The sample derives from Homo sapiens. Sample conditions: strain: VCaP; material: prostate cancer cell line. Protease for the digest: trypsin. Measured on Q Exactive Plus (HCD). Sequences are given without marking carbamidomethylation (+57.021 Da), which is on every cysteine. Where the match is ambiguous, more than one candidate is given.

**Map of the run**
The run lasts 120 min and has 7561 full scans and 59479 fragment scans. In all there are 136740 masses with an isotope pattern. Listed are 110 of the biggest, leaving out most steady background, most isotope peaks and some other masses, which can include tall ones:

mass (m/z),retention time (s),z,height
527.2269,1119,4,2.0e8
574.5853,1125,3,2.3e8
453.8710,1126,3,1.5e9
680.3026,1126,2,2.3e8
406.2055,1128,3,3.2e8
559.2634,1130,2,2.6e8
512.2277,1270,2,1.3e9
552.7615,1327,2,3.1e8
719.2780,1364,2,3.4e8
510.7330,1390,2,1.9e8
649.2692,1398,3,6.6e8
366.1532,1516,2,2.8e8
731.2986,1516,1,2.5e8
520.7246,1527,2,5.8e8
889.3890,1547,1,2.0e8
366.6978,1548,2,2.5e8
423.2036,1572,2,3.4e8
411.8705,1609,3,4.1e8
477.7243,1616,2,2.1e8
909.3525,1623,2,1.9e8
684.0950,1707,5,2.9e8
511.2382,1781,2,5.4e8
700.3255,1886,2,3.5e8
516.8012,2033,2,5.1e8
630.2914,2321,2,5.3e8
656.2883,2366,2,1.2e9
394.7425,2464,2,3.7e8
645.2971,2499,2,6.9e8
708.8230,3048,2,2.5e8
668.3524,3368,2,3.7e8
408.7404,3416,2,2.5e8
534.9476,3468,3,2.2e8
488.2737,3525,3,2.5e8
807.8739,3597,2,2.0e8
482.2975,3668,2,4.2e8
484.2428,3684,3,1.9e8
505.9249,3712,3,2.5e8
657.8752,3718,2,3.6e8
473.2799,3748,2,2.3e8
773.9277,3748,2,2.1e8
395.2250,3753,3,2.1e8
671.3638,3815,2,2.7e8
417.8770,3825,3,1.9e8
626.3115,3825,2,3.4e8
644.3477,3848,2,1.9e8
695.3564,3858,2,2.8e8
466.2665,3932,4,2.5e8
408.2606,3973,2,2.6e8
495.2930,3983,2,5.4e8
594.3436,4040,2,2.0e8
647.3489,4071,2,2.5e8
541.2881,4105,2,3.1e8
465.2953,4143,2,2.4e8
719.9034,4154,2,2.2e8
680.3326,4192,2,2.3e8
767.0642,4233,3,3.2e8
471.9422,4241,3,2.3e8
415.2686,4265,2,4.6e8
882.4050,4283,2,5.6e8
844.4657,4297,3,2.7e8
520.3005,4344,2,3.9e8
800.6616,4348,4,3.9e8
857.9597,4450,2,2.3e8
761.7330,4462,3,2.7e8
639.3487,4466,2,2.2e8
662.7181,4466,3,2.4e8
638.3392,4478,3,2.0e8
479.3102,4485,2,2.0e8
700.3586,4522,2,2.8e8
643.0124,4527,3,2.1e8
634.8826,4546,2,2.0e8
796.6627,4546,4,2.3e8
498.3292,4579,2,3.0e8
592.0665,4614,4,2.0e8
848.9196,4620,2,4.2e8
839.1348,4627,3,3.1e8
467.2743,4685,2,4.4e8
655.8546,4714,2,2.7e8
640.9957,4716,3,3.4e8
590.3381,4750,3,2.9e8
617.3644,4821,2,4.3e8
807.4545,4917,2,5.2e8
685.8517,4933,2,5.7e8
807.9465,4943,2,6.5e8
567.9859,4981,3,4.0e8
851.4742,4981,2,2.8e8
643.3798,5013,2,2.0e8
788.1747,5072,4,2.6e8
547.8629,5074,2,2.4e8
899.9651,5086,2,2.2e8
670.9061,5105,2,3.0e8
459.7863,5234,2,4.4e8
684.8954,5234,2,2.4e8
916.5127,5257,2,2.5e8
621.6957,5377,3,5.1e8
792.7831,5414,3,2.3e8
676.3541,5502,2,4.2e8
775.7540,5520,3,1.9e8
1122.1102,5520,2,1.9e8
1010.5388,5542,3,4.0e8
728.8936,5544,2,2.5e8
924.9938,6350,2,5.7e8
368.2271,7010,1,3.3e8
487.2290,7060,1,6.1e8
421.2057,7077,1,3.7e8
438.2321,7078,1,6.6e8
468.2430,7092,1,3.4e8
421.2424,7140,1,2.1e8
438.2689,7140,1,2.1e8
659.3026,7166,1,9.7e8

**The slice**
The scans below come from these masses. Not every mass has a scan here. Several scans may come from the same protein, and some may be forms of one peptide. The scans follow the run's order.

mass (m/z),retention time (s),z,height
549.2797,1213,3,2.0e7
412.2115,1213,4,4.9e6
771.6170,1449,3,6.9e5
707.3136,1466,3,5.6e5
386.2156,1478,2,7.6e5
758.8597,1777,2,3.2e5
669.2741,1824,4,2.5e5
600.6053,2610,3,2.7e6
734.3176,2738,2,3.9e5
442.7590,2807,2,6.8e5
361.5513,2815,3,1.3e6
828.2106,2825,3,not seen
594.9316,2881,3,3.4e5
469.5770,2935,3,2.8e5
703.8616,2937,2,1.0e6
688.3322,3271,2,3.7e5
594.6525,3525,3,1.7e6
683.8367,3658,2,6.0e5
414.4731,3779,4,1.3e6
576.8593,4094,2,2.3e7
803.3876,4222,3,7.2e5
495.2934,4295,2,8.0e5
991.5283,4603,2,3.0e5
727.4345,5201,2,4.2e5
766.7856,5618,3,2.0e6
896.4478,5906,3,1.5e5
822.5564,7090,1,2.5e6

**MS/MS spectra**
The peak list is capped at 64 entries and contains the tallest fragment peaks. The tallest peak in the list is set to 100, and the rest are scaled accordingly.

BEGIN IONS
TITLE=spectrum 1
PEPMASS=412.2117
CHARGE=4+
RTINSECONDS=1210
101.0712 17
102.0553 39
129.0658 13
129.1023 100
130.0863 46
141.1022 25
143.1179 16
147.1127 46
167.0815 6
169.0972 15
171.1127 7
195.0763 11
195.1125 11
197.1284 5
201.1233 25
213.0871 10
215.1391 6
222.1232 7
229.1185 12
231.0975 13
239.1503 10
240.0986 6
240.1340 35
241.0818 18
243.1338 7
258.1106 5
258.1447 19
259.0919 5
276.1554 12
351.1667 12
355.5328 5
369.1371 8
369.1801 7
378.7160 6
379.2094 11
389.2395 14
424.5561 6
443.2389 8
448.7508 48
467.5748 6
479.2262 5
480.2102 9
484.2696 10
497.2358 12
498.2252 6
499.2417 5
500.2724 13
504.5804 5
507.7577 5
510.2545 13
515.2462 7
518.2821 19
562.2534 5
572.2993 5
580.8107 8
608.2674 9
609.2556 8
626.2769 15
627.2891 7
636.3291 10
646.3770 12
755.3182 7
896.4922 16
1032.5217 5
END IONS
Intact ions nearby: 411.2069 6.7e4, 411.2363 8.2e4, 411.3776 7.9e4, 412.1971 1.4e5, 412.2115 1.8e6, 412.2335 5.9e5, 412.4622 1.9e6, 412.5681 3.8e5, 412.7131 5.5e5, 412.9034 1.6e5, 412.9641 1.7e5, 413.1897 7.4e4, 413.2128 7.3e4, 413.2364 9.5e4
Candidate: VEEQKEEQKELEK
Conf.: very high
Also possible: n/a
Protein: Cell division cycle and apoptosis regulator protein 1 (CCAR1, Q8IX12)
Explained peaks:
  101.0712 Imm-Q
  102.0553 Imm-E
  129.1023 y1-H2O+
  130.0863 y1-NH3+
  147.1127 y1+
  201.1233 a2+
  229.1185 b2+
  258.1447 y2-H2O+
  276.1554 y2+
  378.7160 y6-H2O++
  379.2094 y6-NH3++
  389.2395 y3+
  443.2389 y7-H2O++
  500.2724 y4-H2O+
  507.7577 y8-H2O++
  515.2462 int EEQK
  518.2821 y4+
  572.2993 y9-NH3++
  580.8107 y9++
  636.3291 y10-NH3++
  646.3770 y5+
  1032.5217 y8+

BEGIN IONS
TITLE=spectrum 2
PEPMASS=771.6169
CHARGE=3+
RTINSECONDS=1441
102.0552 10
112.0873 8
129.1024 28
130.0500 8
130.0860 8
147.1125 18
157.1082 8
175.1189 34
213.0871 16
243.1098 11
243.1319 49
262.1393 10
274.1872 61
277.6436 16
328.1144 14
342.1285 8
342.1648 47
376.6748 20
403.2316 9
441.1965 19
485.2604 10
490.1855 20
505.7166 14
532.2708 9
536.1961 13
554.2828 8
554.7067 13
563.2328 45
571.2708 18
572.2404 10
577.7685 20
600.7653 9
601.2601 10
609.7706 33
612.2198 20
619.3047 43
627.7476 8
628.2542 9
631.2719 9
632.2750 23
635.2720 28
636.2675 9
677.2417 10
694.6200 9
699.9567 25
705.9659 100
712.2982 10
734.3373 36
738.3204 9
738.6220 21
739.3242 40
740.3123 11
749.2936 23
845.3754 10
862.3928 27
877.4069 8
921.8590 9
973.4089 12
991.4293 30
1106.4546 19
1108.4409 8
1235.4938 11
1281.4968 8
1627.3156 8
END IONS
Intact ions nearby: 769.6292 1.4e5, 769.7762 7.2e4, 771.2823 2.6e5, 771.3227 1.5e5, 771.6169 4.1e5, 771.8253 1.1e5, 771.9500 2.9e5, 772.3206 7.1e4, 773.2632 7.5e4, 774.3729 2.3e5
Candidate: unknown

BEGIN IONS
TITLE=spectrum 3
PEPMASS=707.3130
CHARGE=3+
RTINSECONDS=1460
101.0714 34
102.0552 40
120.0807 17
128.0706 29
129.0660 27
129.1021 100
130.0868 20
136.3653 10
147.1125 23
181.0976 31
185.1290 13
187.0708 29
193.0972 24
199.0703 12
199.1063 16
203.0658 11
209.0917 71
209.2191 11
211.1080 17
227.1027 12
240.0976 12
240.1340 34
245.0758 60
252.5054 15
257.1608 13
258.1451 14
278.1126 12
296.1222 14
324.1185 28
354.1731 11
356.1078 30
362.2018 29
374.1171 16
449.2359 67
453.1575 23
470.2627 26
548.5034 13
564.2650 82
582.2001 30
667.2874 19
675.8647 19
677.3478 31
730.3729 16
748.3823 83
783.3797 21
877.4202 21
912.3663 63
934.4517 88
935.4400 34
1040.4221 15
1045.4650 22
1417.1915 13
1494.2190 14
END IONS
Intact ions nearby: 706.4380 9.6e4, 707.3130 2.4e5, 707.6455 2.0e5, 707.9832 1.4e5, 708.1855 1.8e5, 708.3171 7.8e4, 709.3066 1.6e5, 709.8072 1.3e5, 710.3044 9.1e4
Candidate: EPDEEKSDQQGEALDSSQK
Conf.: very high
Also possible: n/a
Protein: Leucine-rich repeat flightless-interacting protein 1 (LRRFIP1, Q32MZ4)
Explained peaks:
  101.0714 Imm-Q
  102.0552 a1+
  129.1021 y1-H2O+
  130.0868 y1-NH3+
  147.1125 y1+
  185.1290 int AL
  187.0708 int GE
  199.1063 a2+
  203.0658 int SD
  209.0917 b2-H2O+
  227.1027 b2+
  245.0758 int DE
  257.1608 y2-H2O+
  258.1451 y2-NH3+
  324.1185 b3-H2O+
  356.1078 int DEE-H2O
  362.2018 y3+
  374.1171 int DEE
  449.2359 y4+
  453.1575 b4-H2O+
  564.2650 y5+
  582.2001 b5-H2O+
  677.3478 y6+
  730.3729 y7-H2O+
  748.3823 y7+
  877.4202 y8+
  912.3663 b8-H2O+
  934.4517 y9+
  1040.4221 b9-H2O+

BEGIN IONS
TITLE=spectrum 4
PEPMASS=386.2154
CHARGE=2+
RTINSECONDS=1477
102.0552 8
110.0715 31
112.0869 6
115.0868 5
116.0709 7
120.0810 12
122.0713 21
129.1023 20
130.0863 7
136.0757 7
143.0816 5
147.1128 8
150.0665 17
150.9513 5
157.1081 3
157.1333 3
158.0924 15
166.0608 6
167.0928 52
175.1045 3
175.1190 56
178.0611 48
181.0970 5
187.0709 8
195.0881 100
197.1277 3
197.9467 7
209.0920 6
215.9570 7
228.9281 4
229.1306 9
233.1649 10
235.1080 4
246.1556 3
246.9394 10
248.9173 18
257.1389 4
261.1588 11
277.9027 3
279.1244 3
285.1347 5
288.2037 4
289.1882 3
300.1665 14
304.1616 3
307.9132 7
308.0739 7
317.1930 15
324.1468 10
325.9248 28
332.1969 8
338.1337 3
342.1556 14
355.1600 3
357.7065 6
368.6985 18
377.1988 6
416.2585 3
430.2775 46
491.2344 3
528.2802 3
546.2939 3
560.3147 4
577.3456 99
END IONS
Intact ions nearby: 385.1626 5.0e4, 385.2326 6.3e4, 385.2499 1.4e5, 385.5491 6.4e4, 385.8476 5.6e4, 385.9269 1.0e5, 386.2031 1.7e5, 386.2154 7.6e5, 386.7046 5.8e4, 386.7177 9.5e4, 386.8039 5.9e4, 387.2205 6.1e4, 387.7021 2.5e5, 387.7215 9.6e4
Candidate: GHFIAAR
Conf.: very high
Also possible: n/a
Protein: UDP-N-acetylglucosamine--dolichyl-phosphate N-acetylglucosaminephosphotransferase (DPAGT1, Q9H3H5)
Explained peaks:
  110.0715 Imm-H
  112.0869 Imm-R-NH3
  115.0868 int AA-CO
  120.0810 Imm-F
  143.0816 int AA
  157.1081 y1-H2O+
  158.0924 y1-NH3+
  167.0928 a2+
  175.1190 y1+
  195.0881 b2+
  229.1306 y2-NH3+
  233.1649 int FI-CO
  246.1556 y2+
  257.1389 int HF-CO
  261.1588 int FI
  285.1347 int HF
  300.1665 y3-NH3+
  317.1930 y3+
  324.1468 b3-H2O+
  332.1969 int FIA
  342.1556 b3+
  357.7065 y6++
  430.2775 y4+
  560.3147 y5-NH3+
  577.3456 y5+

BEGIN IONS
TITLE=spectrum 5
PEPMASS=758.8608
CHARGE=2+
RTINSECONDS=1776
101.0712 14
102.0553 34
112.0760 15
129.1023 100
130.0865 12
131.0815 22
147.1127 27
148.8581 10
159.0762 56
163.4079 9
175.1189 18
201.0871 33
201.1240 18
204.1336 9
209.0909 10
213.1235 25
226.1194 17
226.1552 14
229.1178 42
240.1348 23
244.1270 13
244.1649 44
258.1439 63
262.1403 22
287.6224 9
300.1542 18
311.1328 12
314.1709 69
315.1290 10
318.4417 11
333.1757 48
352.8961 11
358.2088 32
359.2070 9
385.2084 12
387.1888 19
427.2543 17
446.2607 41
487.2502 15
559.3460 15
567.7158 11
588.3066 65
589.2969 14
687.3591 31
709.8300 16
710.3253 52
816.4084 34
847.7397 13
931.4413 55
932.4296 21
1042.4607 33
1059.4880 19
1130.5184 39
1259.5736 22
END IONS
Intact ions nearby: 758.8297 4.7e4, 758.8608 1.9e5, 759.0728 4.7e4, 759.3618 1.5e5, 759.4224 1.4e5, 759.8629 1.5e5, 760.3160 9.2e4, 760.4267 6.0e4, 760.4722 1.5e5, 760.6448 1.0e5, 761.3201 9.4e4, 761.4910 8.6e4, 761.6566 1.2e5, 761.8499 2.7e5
Candidate: SAVEAQN[Deamidated]EVTENPK
Conf.: very high
Also possible: n/a
Protein: Leucine-rich repeat flightless-interacting protein 1 (LRRFIP1, Q32MZ4)
Explained peaks:
  101.0712 Imm-Q
  102.0553 Imm-E
  129.1023 y1-H2O+
  130.0865 y1-NH3+
  131.0815 a2+
  147.1127 y1+
  159.0762 b2+
  201.0871 int EA
  201.1240 int VT
  226.1552 y2-H2O+
  229.1178 int VE
  240.1348 b3-H2O+
  244.1649 y2+
  258.1439 b3+
  300.1542 int AVE
  315.1290 int AQN[Deamidated]
  358.2088 y3+
  387.1888 b4+
  487.2502 y4+
  588.3066 y5+
  687.3591 y6+
  816.4084 y7+
  931.4413 y8+
  1042.4607 y9-NH3+
  1059.4880 y9+
  1130.5184 y10+
  1259.5736 y11+

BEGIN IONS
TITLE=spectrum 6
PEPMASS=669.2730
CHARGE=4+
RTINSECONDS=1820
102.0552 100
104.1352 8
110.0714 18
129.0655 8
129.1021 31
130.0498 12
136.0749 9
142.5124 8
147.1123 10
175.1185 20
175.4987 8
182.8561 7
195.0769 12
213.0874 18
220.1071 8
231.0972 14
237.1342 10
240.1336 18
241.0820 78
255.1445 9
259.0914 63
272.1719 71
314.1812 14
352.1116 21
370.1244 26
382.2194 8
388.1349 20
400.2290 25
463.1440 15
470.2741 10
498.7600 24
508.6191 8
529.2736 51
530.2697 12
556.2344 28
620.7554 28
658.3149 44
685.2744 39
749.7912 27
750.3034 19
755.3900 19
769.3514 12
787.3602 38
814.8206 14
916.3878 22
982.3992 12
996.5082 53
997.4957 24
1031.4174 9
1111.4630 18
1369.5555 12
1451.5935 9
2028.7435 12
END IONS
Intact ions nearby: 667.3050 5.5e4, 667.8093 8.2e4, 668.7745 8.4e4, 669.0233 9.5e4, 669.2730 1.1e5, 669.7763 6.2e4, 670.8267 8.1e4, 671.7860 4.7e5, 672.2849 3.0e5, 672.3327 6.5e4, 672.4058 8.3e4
Candidate: VHDRSEEEEEEEEEEEEEQPR isolated at M+2
Conf.: very high
Also possible: n/a
Protein: DDB1- and CUL4-associated factor 8 (DCAF8, Q5TAQ9)
Explained peaks:
  102.0552 Imm-E
  110.0714 Imm-H
  175.1185 y1+
  237.1342 b2+
  255.1445 y2-NH3+
  272.1719 y2+
  370.1244 int EEE-H2O
  382.2194 y3-H2O+
  388.1349 int EEE
  400.2290 y3+
  529.2736 y4+
  556.2344 b9++
  620.7554 b10++
  658.3149 y5+
  685.2744 b11++
  749.7912 b12++
  769.3514 y6-H2O+
  787.3602 y6+
  916.3878 y7+
  1111.4630 b9+
  1369.5555 b11+

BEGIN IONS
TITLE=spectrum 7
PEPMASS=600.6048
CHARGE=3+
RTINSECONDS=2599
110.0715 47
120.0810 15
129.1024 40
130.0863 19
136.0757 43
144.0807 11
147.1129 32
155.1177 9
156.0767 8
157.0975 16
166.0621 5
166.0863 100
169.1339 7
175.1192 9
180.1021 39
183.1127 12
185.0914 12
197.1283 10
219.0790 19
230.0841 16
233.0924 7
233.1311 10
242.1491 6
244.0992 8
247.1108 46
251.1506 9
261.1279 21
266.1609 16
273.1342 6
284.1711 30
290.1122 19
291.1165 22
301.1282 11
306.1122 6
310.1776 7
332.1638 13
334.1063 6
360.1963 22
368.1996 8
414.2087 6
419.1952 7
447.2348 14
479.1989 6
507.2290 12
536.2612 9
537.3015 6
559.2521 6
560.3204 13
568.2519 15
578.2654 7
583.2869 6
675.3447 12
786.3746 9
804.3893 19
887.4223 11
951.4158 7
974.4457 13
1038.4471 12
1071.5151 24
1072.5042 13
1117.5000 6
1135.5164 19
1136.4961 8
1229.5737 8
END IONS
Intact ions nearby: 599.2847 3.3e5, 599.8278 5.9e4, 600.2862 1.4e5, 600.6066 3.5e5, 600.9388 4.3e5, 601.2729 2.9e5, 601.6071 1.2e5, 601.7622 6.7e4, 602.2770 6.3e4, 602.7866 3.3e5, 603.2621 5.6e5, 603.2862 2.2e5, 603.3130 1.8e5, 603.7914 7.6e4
Candidate: VMLM[Dioxidation]ASPSM[Oxidation]EDLYHK
Conf.: moderate
Also possible: VM[Dioxidation]LMASPSM[Oxidation]EDLYHK, very low
Localization is not certain.
Protein: Cell division cycle and apoptosis regulator protein 1 (CCAR1, Q8IX12)
Explained peaks for the first candidate:
  110.0715 Imm-H
  129.1024 y1-H2O+
  130.0863 y1-NH3+
  136.0757 Imm-Y
  147.1129 y1+
  266.1609 y2-H2O+
  284.1711 y2+
  447.2348 y3+
  479.1989 int MLM[Dioxidation]A
  507.2290 b4+
  536.2612 y9-CH4SO++
  559.2521 y9-H2O++
  560.3204 y4+
  568.2519 y9++
  578.2654 b5+
  675.3447 y5+
  786.3746 y6-H2O+
  804.3893 y6+
  887.4223 y7-CH4SO+
  951.4158 y7+
  1038.4471 y8+
  1071.5151 y9-CH4SO+
  1117.5000 y9-H2O+
  1135.5164 y9+
  1229.5737 y11-CH4SO+

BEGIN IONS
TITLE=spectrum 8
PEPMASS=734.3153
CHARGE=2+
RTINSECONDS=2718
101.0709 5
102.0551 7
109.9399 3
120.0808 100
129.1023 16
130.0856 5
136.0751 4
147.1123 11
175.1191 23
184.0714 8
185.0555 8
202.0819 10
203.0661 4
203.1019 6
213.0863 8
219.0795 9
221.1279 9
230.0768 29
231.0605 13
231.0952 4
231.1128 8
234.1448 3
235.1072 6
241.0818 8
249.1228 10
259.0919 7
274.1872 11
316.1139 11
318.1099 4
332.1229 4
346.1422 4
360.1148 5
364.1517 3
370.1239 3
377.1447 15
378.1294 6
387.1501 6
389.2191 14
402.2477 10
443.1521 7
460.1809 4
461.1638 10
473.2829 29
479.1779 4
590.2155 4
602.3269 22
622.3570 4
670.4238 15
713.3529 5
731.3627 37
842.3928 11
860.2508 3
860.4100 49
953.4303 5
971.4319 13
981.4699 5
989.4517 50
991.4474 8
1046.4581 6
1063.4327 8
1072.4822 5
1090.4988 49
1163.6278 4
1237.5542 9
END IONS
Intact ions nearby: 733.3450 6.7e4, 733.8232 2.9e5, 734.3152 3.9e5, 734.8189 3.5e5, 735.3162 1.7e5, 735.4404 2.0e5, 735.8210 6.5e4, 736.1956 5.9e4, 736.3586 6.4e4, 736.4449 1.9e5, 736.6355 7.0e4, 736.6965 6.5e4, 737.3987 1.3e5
Candidate: N[Deamidated]DFTEEEEAQVR
Conf.: very high
Also possible: n/a
Protein: S-phase kinase-associated protein 1 (SKP1, P63208)
Explained peaks:
  101.0709 Imm-Q
  102.0551 Imm-E
  120.0808 Imm-F
  175.1191 y1+
  203.0661 a2+
  203.1019 int TE-CO
  213.0863 int TE-H2O
  221.1279 int FT-CO
  231.0605 b2+
  231.0952 int TE
  231.1128 int FT-H2O
  241.0818 int EE-H2O
  249.1228 int FT
  259.0919 int EE
  274.1872 y2+
  346.1422 int DFT-H2O
  360.1148 b3-H2O+
  364.1517 int DFT
  378.1294 b3+
  402.2477 y3+
  461.1638 b4-H2O+
  473.2829 y4+
  479.1779 b4+
  590.2155 b5-H2O+
  602.3269 y5+
  713.3529 y6-H2O+
  731.3627 y6+
  842.3928 y7-H2O+
  860.4100 y7+
  989.4517 y8+
  1072.4822 y9-H2O+
  1090.4988 y9+

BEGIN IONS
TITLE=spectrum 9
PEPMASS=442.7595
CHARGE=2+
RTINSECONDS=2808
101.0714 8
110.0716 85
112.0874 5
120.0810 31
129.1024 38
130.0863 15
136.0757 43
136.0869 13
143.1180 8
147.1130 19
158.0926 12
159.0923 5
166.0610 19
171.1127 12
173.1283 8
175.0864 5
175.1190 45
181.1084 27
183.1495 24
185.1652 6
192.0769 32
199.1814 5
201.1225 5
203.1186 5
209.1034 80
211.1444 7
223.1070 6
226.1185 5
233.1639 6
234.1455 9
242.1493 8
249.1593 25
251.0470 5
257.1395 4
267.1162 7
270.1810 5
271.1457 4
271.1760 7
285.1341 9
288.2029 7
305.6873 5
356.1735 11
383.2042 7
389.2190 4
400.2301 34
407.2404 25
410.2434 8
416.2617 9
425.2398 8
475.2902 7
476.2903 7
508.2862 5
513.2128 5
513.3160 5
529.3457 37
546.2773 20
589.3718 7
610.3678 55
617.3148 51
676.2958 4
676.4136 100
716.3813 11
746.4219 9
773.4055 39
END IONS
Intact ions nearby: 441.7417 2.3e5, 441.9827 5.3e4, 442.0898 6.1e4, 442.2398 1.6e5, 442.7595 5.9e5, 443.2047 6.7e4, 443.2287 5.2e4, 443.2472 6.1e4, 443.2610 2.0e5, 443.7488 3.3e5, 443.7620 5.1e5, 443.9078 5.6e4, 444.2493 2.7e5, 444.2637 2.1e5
Candidate: AHFLQLR
Conf.: very high
Also possible: n/a
Protein: Ribosomal oxygenase 2 (RIOX2, Q8IUF8)
Explained peaks:
  101.0714 Imm-Q
  110.0716 Imm-H
  112.0874 Imm-R-NH3
  120.0810 Imm-F
  158.0926 y1-NH3+
  175.1190 y1+
  181.1084 a2+
  209.1034 b2+
  242.1493 int LQ
  257.1395 int HF-CO
  271.1760 y2-NH3+
  285.1341 int HF
  288.2029 y2+
  356.1735 b3+
  389.2190 int FLQ
  407.2404 y6++
  416.2617 y3+
  529.3457 y4+
  676.4136 y5+

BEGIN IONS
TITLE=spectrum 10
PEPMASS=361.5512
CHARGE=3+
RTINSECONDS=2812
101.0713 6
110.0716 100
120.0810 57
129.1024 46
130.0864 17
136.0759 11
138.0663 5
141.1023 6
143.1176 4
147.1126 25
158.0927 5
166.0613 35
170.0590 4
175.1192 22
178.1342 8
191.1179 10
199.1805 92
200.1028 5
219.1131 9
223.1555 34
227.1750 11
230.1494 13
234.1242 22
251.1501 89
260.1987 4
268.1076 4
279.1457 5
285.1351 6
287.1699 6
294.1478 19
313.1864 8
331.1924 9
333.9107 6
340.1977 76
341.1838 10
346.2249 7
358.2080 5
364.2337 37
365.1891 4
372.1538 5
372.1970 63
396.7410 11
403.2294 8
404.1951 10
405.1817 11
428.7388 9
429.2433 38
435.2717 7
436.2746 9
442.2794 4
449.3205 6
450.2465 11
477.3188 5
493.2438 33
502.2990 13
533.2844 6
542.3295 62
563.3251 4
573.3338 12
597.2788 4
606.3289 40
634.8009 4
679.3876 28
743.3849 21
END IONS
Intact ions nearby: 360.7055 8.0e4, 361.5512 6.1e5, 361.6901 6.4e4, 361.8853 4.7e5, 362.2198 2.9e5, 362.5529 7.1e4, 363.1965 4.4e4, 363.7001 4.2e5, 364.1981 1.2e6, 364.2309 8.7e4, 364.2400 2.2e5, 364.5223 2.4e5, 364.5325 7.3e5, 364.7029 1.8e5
Candidate: LIIHLAQM[Oxidation]K
Conf.: very high
Also possible: n/a
Protein: Transmembrane prolyl 4-hydroxylase (P4HTM, Q9NXG6)
Explained peaks:
  101.0713 Imm-Q
  110.0716 Imm-H
  129.1024 y1-H2O+
  130.0864 y1-NH3+
  147.1126 y1+
  199.1805 a2+
  227.1750 b2+
  230.1494 y2-CH4SO+
  294.1478 y2+
  313.1864 int LAQ
  340.1977 y6-CH4SO++
  358.2080 y3-CH4SO+
  364.2337 int IIH
  372.1970 y6++
  396.7410 y7-CH4SO++
  404.1951 y3-H2O+
  405.1817 y3-NH3+
  428.7388 y7++
  429.2433 y4-CH4SO+
  435.2717 int IHLA
  449.3205 a4+
  450.2465 int HLAQ
  477.3188 b4+
  493.2438 y4+
  542.3295 y5-CH4SO+
  606.3289 y5+
  679.3876 y6-CH4SO+
  743.3849 y6+

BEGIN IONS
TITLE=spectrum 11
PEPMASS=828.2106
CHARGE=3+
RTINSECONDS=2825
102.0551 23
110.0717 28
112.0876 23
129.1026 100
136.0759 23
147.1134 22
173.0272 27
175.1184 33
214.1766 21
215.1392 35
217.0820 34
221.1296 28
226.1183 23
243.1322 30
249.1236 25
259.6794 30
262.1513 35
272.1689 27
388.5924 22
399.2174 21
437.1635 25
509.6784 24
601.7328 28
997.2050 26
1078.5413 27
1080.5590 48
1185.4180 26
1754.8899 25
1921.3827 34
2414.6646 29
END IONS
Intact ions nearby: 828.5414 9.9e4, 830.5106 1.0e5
Candidate: unknown

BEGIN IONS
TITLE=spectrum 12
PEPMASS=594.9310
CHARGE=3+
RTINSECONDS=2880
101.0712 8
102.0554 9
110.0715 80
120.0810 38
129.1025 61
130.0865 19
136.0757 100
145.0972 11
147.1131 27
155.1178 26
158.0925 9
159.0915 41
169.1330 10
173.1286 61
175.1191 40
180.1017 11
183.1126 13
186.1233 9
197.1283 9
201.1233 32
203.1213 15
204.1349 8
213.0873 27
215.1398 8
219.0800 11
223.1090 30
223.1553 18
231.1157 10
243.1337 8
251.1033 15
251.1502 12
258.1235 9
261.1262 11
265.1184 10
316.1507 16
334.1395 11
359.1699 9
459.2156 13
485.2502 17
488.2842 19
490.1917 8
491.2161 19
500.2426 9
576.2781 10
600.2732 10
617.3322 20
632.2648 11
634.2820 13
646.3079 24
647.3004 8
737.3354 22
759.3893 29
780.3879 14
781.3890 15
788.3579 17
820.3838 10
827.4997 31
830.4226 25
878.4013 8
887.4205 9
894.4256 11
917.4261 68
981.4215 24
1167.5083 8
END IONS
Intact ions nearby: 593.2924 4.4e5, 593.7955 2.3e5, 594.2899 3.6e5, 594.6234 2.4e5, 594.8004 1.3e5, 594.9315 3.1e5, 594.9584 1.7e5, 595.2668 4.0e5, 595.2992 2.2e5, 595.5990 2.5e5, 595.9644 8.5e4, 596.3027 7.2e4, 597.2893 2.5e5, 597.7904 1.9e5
Candidate: ISSYTSYPM[Oxidation]HDFYR
Conf.: high
Also possible: n/a
Protein: F-box only protein 11 (FBXO11, Q86XK2)
Explained peaks:
  110.0715 Imm-H
  120.0810 Imm-F
  136.0757 Imm-Y
  158.0925 y1-NH3+
  173.1286 a2+
  175.1191 y1+
  183.1126 b2-H2O+
  201.1233 b2+
  459.2156 y7-CH4SO++
  485.2502 y3+
  491.2161 y7++
  600.2732 y4+
  737.3354 y5+
  917.4261 y7-CH4SO+
  981.4215 y7+
Another precursor seems to contribute: KM[Oxidation]NVSPDVNYEELAR, 3+, precursor 594.29. Ions: y4+ 488.2842, b5+ 576.2781, y6+ 780.3879, b7+ 788.3579, y7+ 894.4256

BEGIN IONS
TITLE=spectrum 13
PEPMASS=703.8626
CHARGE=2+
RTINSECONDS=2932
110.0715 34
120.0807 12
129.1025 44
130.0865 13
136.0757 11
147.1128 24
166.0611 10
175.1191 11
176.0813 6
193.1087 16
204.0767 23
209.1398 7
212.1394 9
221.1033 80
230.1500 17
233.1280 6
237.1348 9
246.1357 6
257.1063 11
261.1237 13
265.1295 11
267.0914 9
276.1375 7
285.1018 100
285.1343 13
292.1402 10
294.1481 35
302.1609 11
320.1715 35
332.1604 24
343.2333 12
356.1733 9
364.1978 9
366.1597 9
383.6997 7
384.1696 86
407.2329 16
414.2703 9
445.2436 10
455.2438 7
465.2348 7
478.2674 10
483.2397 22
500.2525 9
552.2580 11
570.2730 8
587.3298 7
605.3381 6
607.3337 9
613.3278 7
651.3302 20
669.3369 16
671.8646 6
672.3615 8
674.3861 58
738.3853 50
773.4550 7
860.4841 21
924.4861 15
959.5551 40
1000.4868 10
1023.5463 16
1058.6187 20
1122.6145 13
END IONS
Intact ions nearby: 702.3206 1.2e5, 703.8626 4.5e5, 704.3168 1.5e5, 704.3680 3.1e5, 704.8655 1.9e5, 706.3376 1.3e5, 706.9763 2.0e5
Candidate: M[Oxidation]HVVSVPYALM[Oxidation]K
Conf.: very high
Also possible: n/a
Protein: Disco-interacting protein 2 homolog A (DIP2A, Q14689)
Explained peaks:
  110.0715 Imm-H
  129.1025 y1-H2O+
  130.0865 y1-NH3+
  136.0757 Imm-Y
  147.1128 y1+
  209.1398 int HV-CO
  221.1033 b2-CH4SO+
  230.1500 y2-CH4SO+
  233.1280 int PY-CO
  237.1348 int HV
  257.1063 a2+
  261.1237 int PY
  267.0914 b2-H2O+
  276.1375 y2-H2O+
  285.1018 b2+
  294.1481 y2+
  320.1715 b3-CH4SO+
  332.1604 int PYA
  343.2333 y3-CH4SO+
  356.1733 a3+
  366.1597 b3-H2O+
  383.6997 b7++
  384.1696 b3+
  407.2329 y3+
  414.2703 y4-CH4SO+
  445.2436 int PYAL
  455.2438 a4+
  465.2348 b8++
  478.2674 y4+
  483.2397 b4+
  552.2580 b5-H2O+
  570.2730 b5+
  605.3381 b6-CH4SO+
  651.3302 b6-H2O+
  669.3369 b6+
  671.8646 p-CH4SO++
  672.3615 p-CH4SO++ isotope
  674.3861 y6-CH4SO+
  738.3853 y6+
  773.4550 y7-CH4SO+
  860.4841 y8-CH4SO+
  924.4861 y8+
  959.5551 y9-CH4SO+
  1000.4868 b9+
  1023.5463 y9+
  1058.6187 y10-CH4SO+
  1122.6145 y10+

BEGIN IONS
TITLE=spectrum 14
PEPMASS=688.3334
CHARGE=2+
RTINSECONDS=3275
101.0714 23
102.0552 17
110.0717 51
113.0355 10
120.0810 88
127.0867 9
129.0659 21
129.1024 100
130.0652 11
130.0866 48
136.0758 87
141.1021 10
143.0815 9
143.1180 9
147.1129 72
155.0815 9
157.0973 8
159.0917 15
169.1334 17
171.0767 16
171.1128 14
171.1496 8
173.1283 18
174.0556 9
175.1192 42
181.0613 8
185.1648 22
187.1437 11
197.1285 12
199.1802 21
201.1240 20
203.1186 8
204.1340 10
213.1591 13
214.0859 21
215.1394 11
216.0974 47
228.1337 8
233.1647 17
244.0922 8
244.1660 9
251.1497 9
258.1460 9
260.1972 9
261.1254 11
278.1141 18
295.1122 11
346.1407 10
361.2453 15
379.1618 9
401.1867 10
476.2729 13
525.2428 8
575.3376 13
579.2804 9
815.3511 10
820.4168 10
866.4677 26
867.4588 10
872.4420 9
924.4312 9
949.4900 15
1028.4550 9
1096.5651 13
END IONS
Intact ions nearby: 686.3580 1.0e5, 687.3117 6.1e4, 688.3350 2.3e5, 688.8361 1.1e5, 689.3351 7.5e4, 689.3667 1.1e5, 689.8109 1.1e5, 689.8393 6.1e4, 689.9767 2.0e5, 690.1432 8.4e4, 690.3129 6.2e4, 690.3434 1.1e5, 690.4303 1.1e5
Candidate: TNFM[Oxidation]YQVDTLK
Conf.: very high
Also possible: n/a
Protein: Leucine-rich repeat flightless-interacting protein 1 (LRRFIP1, Q32MZ4)
Explained peaks:
  101.0714 Imm-Q
  120.0810 Imm-F
  129.1024 y1-H2O+
  130.0866 y1-NH3+
  136.0758 Imm-Y
  147.1129 y1+
  216.0974 b2+
  260.1972 y2+
  346.1407 b3-NH3+
  361.2453 y3+
  476.2729 y4+
  575.3376 y5+
  866.4677 y7+
  1096.5651 y9-CH4SO+

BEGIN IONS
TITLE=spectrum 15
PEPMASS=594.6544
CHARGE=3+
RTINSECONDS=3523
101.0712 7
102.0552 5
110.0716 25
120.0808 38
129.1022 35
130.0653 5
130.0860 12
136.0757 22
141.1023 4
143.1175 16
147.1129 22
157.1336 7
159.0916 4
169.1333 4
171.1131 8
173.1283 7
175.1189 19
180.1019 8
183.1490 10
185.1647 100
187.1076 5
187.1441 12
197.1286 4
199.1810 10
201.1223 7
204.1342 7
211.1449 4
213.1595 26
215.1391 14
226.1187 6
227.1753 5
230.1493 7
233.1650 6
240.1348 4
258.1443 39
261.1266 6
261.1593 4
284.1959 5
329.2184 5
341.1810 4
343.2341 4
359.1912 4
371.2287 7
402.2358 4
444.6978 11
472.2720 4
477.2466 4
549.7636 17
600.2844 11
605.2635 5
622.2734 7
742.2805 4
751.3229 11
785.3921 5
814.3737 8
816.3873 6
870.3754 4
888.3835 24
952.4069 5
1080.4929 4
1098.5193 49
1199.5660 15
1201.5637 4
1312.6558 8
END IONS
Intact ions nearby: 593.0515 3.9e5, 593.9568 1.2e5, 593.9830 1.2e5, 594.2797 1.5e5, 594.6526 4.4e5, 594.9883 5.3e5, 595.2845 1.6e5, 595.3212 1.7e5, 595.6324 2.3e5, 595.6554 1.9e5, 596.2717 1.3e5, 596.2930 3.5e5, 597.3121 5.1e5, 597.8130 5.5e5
Candidate: IVSGIITPIHEQW[Dioxidation]EK
Conf.: high
Also possible: n/a
Protein: Proteasome inhibitor PI31 subunit (PSMF1, Q92530)
Explained peaks:
  101.0712 Imm-Q
  102.0552 Imm-E
  110.0716 Imm-H
  129.1022 y1-H2O+
  130.0860 y1-NH3+
  143.1175 int GI-CO
  147.1129 y1+
  159.0916 Imm-W
  171.1131 int GI
  183.1490 int PI-CO
  185.1647 a2+
  187.1076 int VS
  187.1441 int IT-CO
  197.1286 int IT-H2O
  199.1810 int II-CO
  211.1449 int PI
  213.1595 b2+
  215.1391 int IT
  227.1753 int II
  258.1443 y2-H2O+
  284.1959 int GII
  371.2287 int SGII
  444.6978 y6++
  477.2466 int PIHE
  549.7636 y8++
  600.2844 y9++
  605.2635 y4-NH3+
  622.2734 y4+
  751.3229 y5+
  785.3921 y13++
  870.3754 y6-H2O+
  888.3835 y6+
  1098.5193 y8+
  1199.5660 y9+
  1312.6558 y10+

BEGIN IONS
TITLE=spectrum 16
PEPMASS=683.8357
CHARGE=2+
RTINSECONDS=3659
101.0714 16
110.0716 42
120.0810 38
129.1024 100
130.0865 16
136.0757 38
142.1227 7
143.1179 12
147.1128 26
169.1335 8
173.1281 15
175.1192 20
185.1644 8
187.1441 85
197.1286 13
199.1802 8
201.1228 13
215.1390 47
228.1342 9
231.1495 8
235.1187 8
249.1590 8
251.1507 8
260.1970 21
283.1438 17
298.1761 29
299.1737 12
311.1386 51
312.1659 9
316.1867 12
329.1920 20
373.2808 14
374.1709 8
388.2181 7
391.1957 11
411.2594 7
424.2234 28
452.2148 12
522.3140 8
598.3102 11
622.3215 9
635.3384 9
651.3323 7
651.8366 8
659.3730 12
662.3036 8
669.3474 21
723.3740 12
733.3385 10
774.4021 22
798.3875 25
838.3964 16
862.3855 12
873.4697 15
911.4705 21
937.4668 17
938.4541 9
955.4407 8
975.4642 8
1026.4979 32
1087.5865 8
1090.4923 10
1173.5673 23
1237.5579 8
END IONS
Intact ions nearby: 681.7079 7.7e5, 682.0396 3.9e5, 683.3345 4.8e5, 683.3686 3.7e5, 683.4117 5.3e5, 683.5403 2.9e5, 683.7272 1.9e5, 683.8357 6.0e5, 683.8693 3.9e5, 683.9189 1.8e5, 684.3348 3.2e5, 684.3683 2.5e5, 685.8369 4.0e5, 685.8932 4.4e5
Candidate: KFDIEAWM[Oxidation]PGR isolated at M+1
Conf.: high
Also possible: n/a
Protein: Serine--tRNA ligase, mitochondrial (SARS2, Q9NP81)
Explained peaks:
  120.0810 Imm-F
  175.1192 y1+
  312.1659 y3-NH3+
  329.1920 y3+
  374.1709 b3-NH3+
  391.1957 b3+
  598.3102 y5-CH4SO+
  651.3323 p-CH4SO++
  651.8366 p-CH4SO++ isotope
  662.3036 y5+
  669.3474 y6-CH4SO+
  733.3385 y6+
  798.3875 y7-CH4SO+
  862.3855 y7+
  911.4705 y8-CH4SO+
  975.4642 y8+
  1026.4979 y9-CH4SO+
  1090.4923 y9+
  1173.5673 y10-CH4SO+
  1237.5579 y10+

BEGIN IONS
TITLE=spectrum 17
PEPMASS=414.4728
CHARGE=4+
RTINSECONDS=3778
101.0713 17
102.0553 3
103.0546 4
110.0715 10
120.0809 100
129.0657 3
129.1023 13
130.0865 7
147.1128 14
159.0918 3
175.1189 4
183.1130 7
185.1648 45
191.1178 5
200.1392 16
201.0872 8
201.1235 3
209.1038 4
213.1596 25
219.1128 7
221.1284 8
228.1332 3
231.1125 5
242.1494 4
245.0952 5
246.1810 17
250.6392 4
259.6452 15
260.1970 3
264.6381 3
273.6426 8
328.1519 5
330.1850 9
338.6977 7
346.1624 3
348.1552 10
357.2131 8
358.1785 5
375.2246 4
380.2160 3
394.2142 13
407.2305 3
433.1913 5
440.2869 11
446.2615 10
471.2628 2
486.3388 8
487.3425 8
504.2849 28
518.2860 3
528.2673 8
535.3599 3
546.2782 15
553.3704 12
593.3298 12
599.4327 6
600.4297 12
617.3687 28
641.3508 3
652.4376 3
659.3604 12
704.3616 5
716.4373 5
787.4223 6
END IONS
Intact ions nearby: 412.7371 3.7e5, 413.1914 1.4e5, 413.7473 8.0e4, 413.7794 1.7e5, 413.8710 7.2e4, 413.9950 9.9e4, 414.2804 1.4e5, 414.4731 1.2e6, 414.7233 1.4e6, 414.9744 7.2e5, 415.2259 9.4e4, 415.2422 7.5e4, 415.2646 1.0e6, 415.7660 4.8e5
Candidate: HAHSILQFQFAEVK
Conf.: very high
Also possible: n/a
Protein: Leucine-rich repeat flightless-interacting protein 1 (LRRFIP1, Q32MZ4)
Explained peaks:
  101.0713 Imm-Q
  102.0553 Imm-E
  110.0715 Imm-H
  120.0809 Imm-F
  129.1023 y1-H2O+
  130.0865 y1-NH3+
  147.1128 y1+
  183.1130 int SI-H2O
  191.1178 int FA-CO
  201.0872 int AE
  201.1235 int SI
  209.1038 b2+
  219.1128 int FA
  242.1494 int LQ
  246.1810 y2+
  264.6381 b5-H2O++
  273.6426 b5++
  328.1519 b3-H2O+
  330.1850 b6++
  346.1624 b3+
  348.1552 int FAE
  357.2131 y3-H2O+
  375.2246 y3+
  394.2142 b7++
  433.1913 b4+
  446.2615 y4+
  518.2860 a5+
  528.2673 b5-H2O+
  546.2782 b5+
  593.3298 y5+
  641.3508 b6-H2O+
  659.3604 b6+
  704.3616 y6-NH3+
  787.4223 b7+
Another precursor seems to contribute: LVLPM[Oxidation]IK, 2+, precursor 415.27. Ions: b2+ 213.1596, y2+ 260.1970, y3+ 407.2305, y4+ 504.2849, y5+ 617.3687, y6+ 716.4373

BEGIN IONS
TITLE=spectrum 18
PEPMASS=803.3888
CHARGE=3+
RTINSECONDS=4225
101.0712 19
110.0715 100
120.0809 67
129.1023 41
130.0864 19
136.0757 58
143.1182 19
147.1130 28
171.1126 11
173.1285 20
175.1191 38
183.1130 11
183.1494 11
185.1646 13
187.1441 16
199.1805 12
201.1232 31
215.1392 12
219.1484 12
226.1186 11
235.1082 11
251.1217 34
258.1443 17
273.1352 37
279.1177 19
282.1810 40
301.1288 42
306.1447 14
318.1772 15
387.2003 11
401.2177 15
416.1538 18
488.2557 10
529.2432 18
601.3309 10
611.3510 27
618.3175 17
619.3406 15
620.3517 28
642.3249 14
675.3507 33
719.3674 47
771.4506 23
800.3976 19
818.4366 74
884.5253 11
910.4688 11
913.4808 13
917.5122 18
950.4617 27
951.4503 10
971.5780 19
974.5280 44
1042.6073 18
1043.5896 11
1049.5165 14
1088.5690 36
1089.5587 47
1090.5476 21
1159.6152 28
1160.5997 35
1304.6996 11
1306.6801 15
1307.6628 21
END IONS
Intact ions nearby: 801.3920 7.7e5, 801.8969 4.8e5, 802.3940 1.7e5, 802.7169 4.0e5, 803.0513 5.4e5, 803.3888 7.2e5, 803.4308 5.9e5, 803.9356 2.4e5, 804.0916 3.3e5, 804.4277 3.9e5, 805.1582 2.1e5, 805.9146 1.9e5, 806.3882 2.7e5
Candidate: HYDLLSALSQTSYHDPIM[Oxidation]GNK isolated at M+2
Conf.: high
Also possible: n/a
Protein: Protein furry homolog-like (FRYL, O94915)
Explained peaks:
  101.0712 Imm-Q
  110.0715 Imm-H
  129.1023 y1-H2O+
  130.0864 y1-NH3+
  136.0757 Imm-Y
  147.1130 y1+
  273.1352 a2+
  301.1288 b2+
  318.1772 y3+
  401.2177 y4-CH4SO+
  416.1538 b3+
  529.2432 b4+
  611.3510 y6-CH4SO+
  642.3249 b5+
  675.3507 y6+
  800.3976 b7+
  913.4808 b8+

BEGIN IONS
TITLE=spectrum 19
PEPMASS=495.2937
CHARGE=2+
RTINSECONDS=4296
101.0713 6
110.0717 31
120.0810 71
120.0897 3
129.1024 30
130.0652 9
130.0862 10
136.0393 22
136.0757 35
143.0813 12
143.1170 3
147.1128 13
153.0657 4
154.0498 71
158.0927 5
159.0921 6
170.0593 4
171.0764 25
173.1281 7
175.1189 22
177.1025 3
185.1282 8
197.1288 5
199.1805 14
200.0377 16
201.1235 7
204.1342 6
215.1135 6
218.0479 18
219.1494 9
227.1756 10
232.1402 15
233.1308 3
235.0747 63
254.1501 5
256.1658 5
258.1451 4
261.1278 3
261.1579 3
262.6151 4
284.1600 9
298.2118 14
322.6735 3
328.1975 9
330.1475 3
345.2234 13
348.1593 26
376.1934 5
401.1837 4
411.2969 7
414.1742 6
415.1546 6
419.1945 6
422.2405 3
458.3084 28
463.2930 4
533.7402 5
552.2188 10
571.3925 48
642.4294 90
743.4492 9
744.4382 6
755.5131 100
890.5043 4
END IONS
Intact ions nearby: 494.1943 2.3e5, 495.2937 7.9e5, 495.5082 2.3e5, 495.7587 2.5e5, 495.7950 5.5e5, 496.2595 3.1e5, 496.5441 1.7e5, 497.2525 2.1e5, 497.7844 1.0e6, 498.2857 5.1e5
Candidate: SM[Oxidation]LALLLGR
Conf.: very high
Also possible: n/a
Protein: DCN1-like protein 5 (DCUN1D5, Q9BTE7)
Explained peaks:
  158.0927 y1-NH3+
  171.0764 b2-CH4SO+
  175.1189 y1+
  185.1282 int LA
  199.1805 int LL-CO
  215.1135 y2-NH3+
  227.1756 int LL
  232.1402 y2+
  233.1308 int M[Oxidation]L-CO
  235.0747 b2+
  261.1278 int M[Oxidation]L
  284.1600 b3-CH4SO+
  298.2118 int LAL
  328.1975 y3-NH3+
  330.1475 b3-H2O+
  345.2234 y3+
  348.1593 b3+
  401.1837 b4-H2O+
  411.2969 int LALL
  419.1945 b4+
  458.3084 y4+
  463.2930 p-CH4SO++
  571.3925 y5+
  642.4294 y6+
  755.5131 y7+

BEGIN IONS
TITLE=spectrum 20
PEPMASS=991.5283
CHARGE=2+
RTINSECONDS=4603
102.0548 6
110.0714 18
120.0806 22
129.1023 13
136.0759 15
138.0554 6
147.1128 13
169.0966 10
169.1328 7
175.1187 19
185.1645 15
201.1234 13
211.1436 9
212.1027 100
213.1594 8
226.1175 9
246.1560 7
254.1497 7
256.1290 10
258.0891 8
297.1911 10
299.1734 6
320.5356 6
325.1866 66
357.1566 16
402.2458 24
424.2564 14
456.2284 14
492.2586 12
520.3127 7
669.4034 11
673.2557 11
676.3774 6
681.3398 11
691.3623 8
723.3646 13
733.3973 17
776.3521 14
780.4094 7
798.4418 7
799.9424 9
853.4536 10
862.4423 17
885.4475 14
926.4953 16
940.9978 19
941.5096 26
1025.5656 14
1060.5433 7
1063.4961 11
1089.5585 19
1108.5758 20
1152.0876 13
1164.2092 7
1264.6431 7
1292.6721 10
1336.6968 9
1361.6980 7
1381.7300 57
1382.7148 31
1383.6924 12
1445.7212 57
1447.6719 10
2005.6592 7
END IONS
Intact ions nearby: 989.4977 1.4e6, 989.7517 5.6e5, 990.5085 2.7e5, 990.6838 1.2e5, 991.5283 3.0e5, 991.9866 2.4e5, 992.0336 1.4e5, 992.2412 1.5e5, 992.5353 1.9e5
Candidate: VLPNLPCVVQEGAIVM[Oxidation]AR
Conf.: very high
Also possible: n/a
Protein: Pyrroline-5-carboxylate reductase 3 (PYCR3, Q53H96)
Explained peaks:
  102.0548 Imm-E
  175.1187 y1+
  185.1645 a2+
  213.1594 b2+
  246.1560 y2+
  325.1866 int LPN
  357.1566 int PCV
  424.2564 b4+
  456.2284 int PCVV
  492.2586 y4+
  520.3127 b5-NH3+
  669.4034 y7-CH4SO+
  676.3774 y6+
  681.3398 int PNLPCV
  691.3623 y13-CH4SO++
  723.3646 y13++
  733.3973 y7+
  798.4418 y8-CH4SO+
  853.4536 y16-CH4SO++
  862.4423 y8+
  885.4475 y16++
  1025.5656 y10-CH4SO+
  1089.5585 y10+
  1381.7300 y13-CH4SO+
  1445.7212 y13+

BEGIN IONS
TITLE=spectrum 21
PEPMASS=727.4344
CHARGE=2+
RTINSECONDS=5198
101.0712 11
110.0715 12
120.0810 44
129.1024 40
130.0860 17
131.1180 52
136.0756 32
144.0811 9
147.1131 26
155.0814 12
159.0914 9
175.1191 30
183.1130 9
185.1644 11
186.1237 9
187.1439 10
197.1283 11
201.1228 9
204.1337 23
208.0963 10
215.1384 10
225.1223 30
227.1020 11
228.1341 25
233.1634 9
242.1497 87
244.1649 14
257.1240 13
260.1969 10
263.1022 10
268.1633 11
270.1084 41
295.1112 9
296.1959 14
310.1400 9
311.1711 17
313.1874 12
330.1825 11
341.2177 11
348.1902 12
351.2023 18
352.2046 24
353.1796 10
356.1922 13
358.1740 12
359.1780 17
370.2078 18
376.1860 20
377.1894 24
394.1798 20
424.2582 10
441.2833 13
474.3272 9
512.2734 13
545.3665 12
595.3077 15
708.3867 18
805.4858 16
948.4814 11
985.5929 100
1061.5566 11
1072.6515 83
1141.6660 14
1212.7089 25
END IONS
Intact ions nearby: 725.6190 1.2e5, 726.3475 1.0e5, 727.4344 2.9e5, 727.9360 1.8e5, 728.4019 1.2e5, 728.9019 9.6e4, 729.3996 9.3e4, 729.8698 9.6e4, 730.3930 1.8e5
Candidate: LQAGVPETIATLLK
Conf.: very high
Also possible: n/a
Protein: Phospholipid-transporting ATPase IB (ATP8A2, Q9NTI2)
Explained peaks:
  101.0712 Imm-Q
  129.1024 y1-H2O+
  130.0860 y1-NH3+
  147.1131 y1+
  225.1223 b2-NH3+
  228.1341 int AGV
  242.1497 b2+
  257.1240 int QAG
  260.1969 y2+
  313.1874 b3+
  353.1796 b4-NH3+
  356.1922 int QAGV
  370.2078 b4+
  474.3272 y4+
  512.2734 int PETIA
  545.3665 y5+
  985.5929 y9+
  1212.7089 y12+

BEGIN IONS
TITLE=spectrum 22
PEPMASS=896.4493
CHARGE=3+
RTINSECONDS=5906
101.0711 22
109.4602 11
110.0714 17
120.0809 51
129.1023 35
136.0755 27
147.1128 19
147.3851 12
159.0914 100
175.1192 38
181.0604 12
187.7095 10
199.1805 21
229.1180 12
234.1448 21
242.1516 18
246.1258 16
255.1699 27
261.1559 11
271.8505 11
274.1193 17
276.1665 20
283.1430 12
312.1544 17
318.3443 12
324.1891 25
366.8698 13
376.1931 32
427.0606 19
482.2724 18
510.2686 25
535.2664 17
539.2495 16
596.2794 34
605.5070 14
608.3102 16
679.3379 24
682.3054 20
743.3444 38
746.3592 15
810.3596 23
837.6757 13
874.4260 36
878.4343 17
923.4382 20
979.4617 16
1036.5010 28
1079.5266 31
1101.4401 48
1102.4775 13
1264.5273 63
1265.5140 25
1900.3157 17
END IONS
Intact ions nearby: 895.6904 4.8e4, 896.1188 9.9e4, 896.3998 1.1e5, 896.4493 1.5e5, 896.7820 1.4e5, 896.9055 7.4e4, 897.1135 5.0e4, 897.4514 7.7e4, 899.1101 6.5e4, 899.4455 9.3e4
Candidate: HEDLLAQATGIESLEGVLQM[Oxidation]MQTR isolated at M+1
Conf.: high
Also possible: n/a
Protein: Conserved oligomeric Golgi complex subunit 5 (COG5, Q9UP83)
Explained peaks:
  101.0711 Imm-Q
  110.0714 Imm-H
  175.1192 y1+
  276.1665 y2+
  535.2664 y4+
  596.2794 y10-NH3++
  608.3102 b5+
  679.3379 b6+
  682.3054 y5+
  746.3592 y6-CH4SO+
  810.3596 y6+
  878.4343 b8+
  923.4382 y7+
  1036.5010 b10+
  1079.5266 y9+

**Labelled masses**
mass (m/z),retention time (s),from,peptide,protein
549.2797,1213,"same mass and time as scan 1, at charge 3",VEEQKEEQKELEK,CCAR1
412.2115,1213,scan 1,VEEQKEEQKELEK,CCAR1
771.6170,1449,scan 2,unknown,-
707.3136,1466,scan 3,EPDEEKSDQQGEALDSSQK,LRRFIP1
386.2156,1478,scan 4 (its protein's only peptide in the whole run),GHFIAAR,DPAGT1 (rests on one peptide)
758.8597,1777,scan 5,SAVEAQN[Deamidated]EVTENPK,LRRFIP1
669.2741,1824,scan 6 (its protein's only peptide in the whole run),VHDRSEEEEEEEEEEEEEQPR isolated at M+2,DCAF8 (rests on one peptide)
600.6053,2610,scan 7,VMLM[Dioxidation]ASPSM[Oxidation]EDLYHK (site uncertain),CCAR1
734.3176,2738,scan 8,N[Deamidated]DFTEEEEAQVR,SKP1
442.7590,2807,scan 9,AHFLQLR,RIOX2
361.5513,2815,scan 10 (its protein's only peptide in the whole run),LIIHLAQM[Oxidation]K,P4HTM (rests on one peptide)
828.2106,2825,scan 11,unknown,-
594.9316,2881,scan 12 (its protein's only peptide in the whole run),ISSYTSYPM[Oxidation]HDFYR,FBXO11 (rests on one peptide)
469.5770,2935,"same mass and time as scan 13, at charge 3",M[Oxidation]HVVSVPYALM[Oxidation]K,DIP2A
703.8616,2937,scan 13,M[Oxidation]HVVSVPYALM[Oxidation]K,DIP2A
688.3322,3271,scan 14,TNFM[Oxidation]YQVDTLK,LRRFIP1
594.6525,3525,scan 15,IVSGIITPIHEQW[Dioxidation]EK,PSMF1
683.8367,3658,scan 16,KFDIEAWM[Oxidation]PGR isolated at M+1,SARS2
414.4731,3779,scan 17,HAHSILQFQFAEVK,LRRFIP1
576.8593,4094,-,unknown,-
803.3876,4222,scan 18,HYDLLSALSQTSYHDPIM[Oxidation]GNK isolated at M+2,FRYL
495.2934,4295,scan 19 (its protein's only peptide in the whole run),SM[Oxidation]LALLLGR,DCUN1D5 (rests on one peptide)
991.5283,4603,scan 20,VLPNLPCVVQEGAIVM[Oxidation]AR,PYCR3
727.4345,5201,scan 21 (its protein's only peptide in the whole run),LQAGVPETIATLLK,ATP8A2 (rests on one peptide)
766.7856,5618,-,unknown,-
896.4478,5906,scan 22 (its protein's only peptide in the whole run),HEDLLAQATGIESLEGVLQM[Oxidation]MQTR isolated at M+1,COG5 (rests on one peptide)
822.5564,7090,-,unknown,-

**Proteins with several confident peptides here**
- Scans 1 and 7: 2 peptides of Cell division cycle and apoptosis regulator protein 1 (CCAR1, Q8IX12). These scans cover residues 449-463 and 672-684 of its 1150 residues.
- Scans 3, 5, 14 and 17: 4 peptides of Leucine-rich repeat flightless-interacting protein 1 (LRRFIP1, Q32MZ4). These scans cover residues 186-196, 225-238, 549-567 and 618-631 of its 808 residues.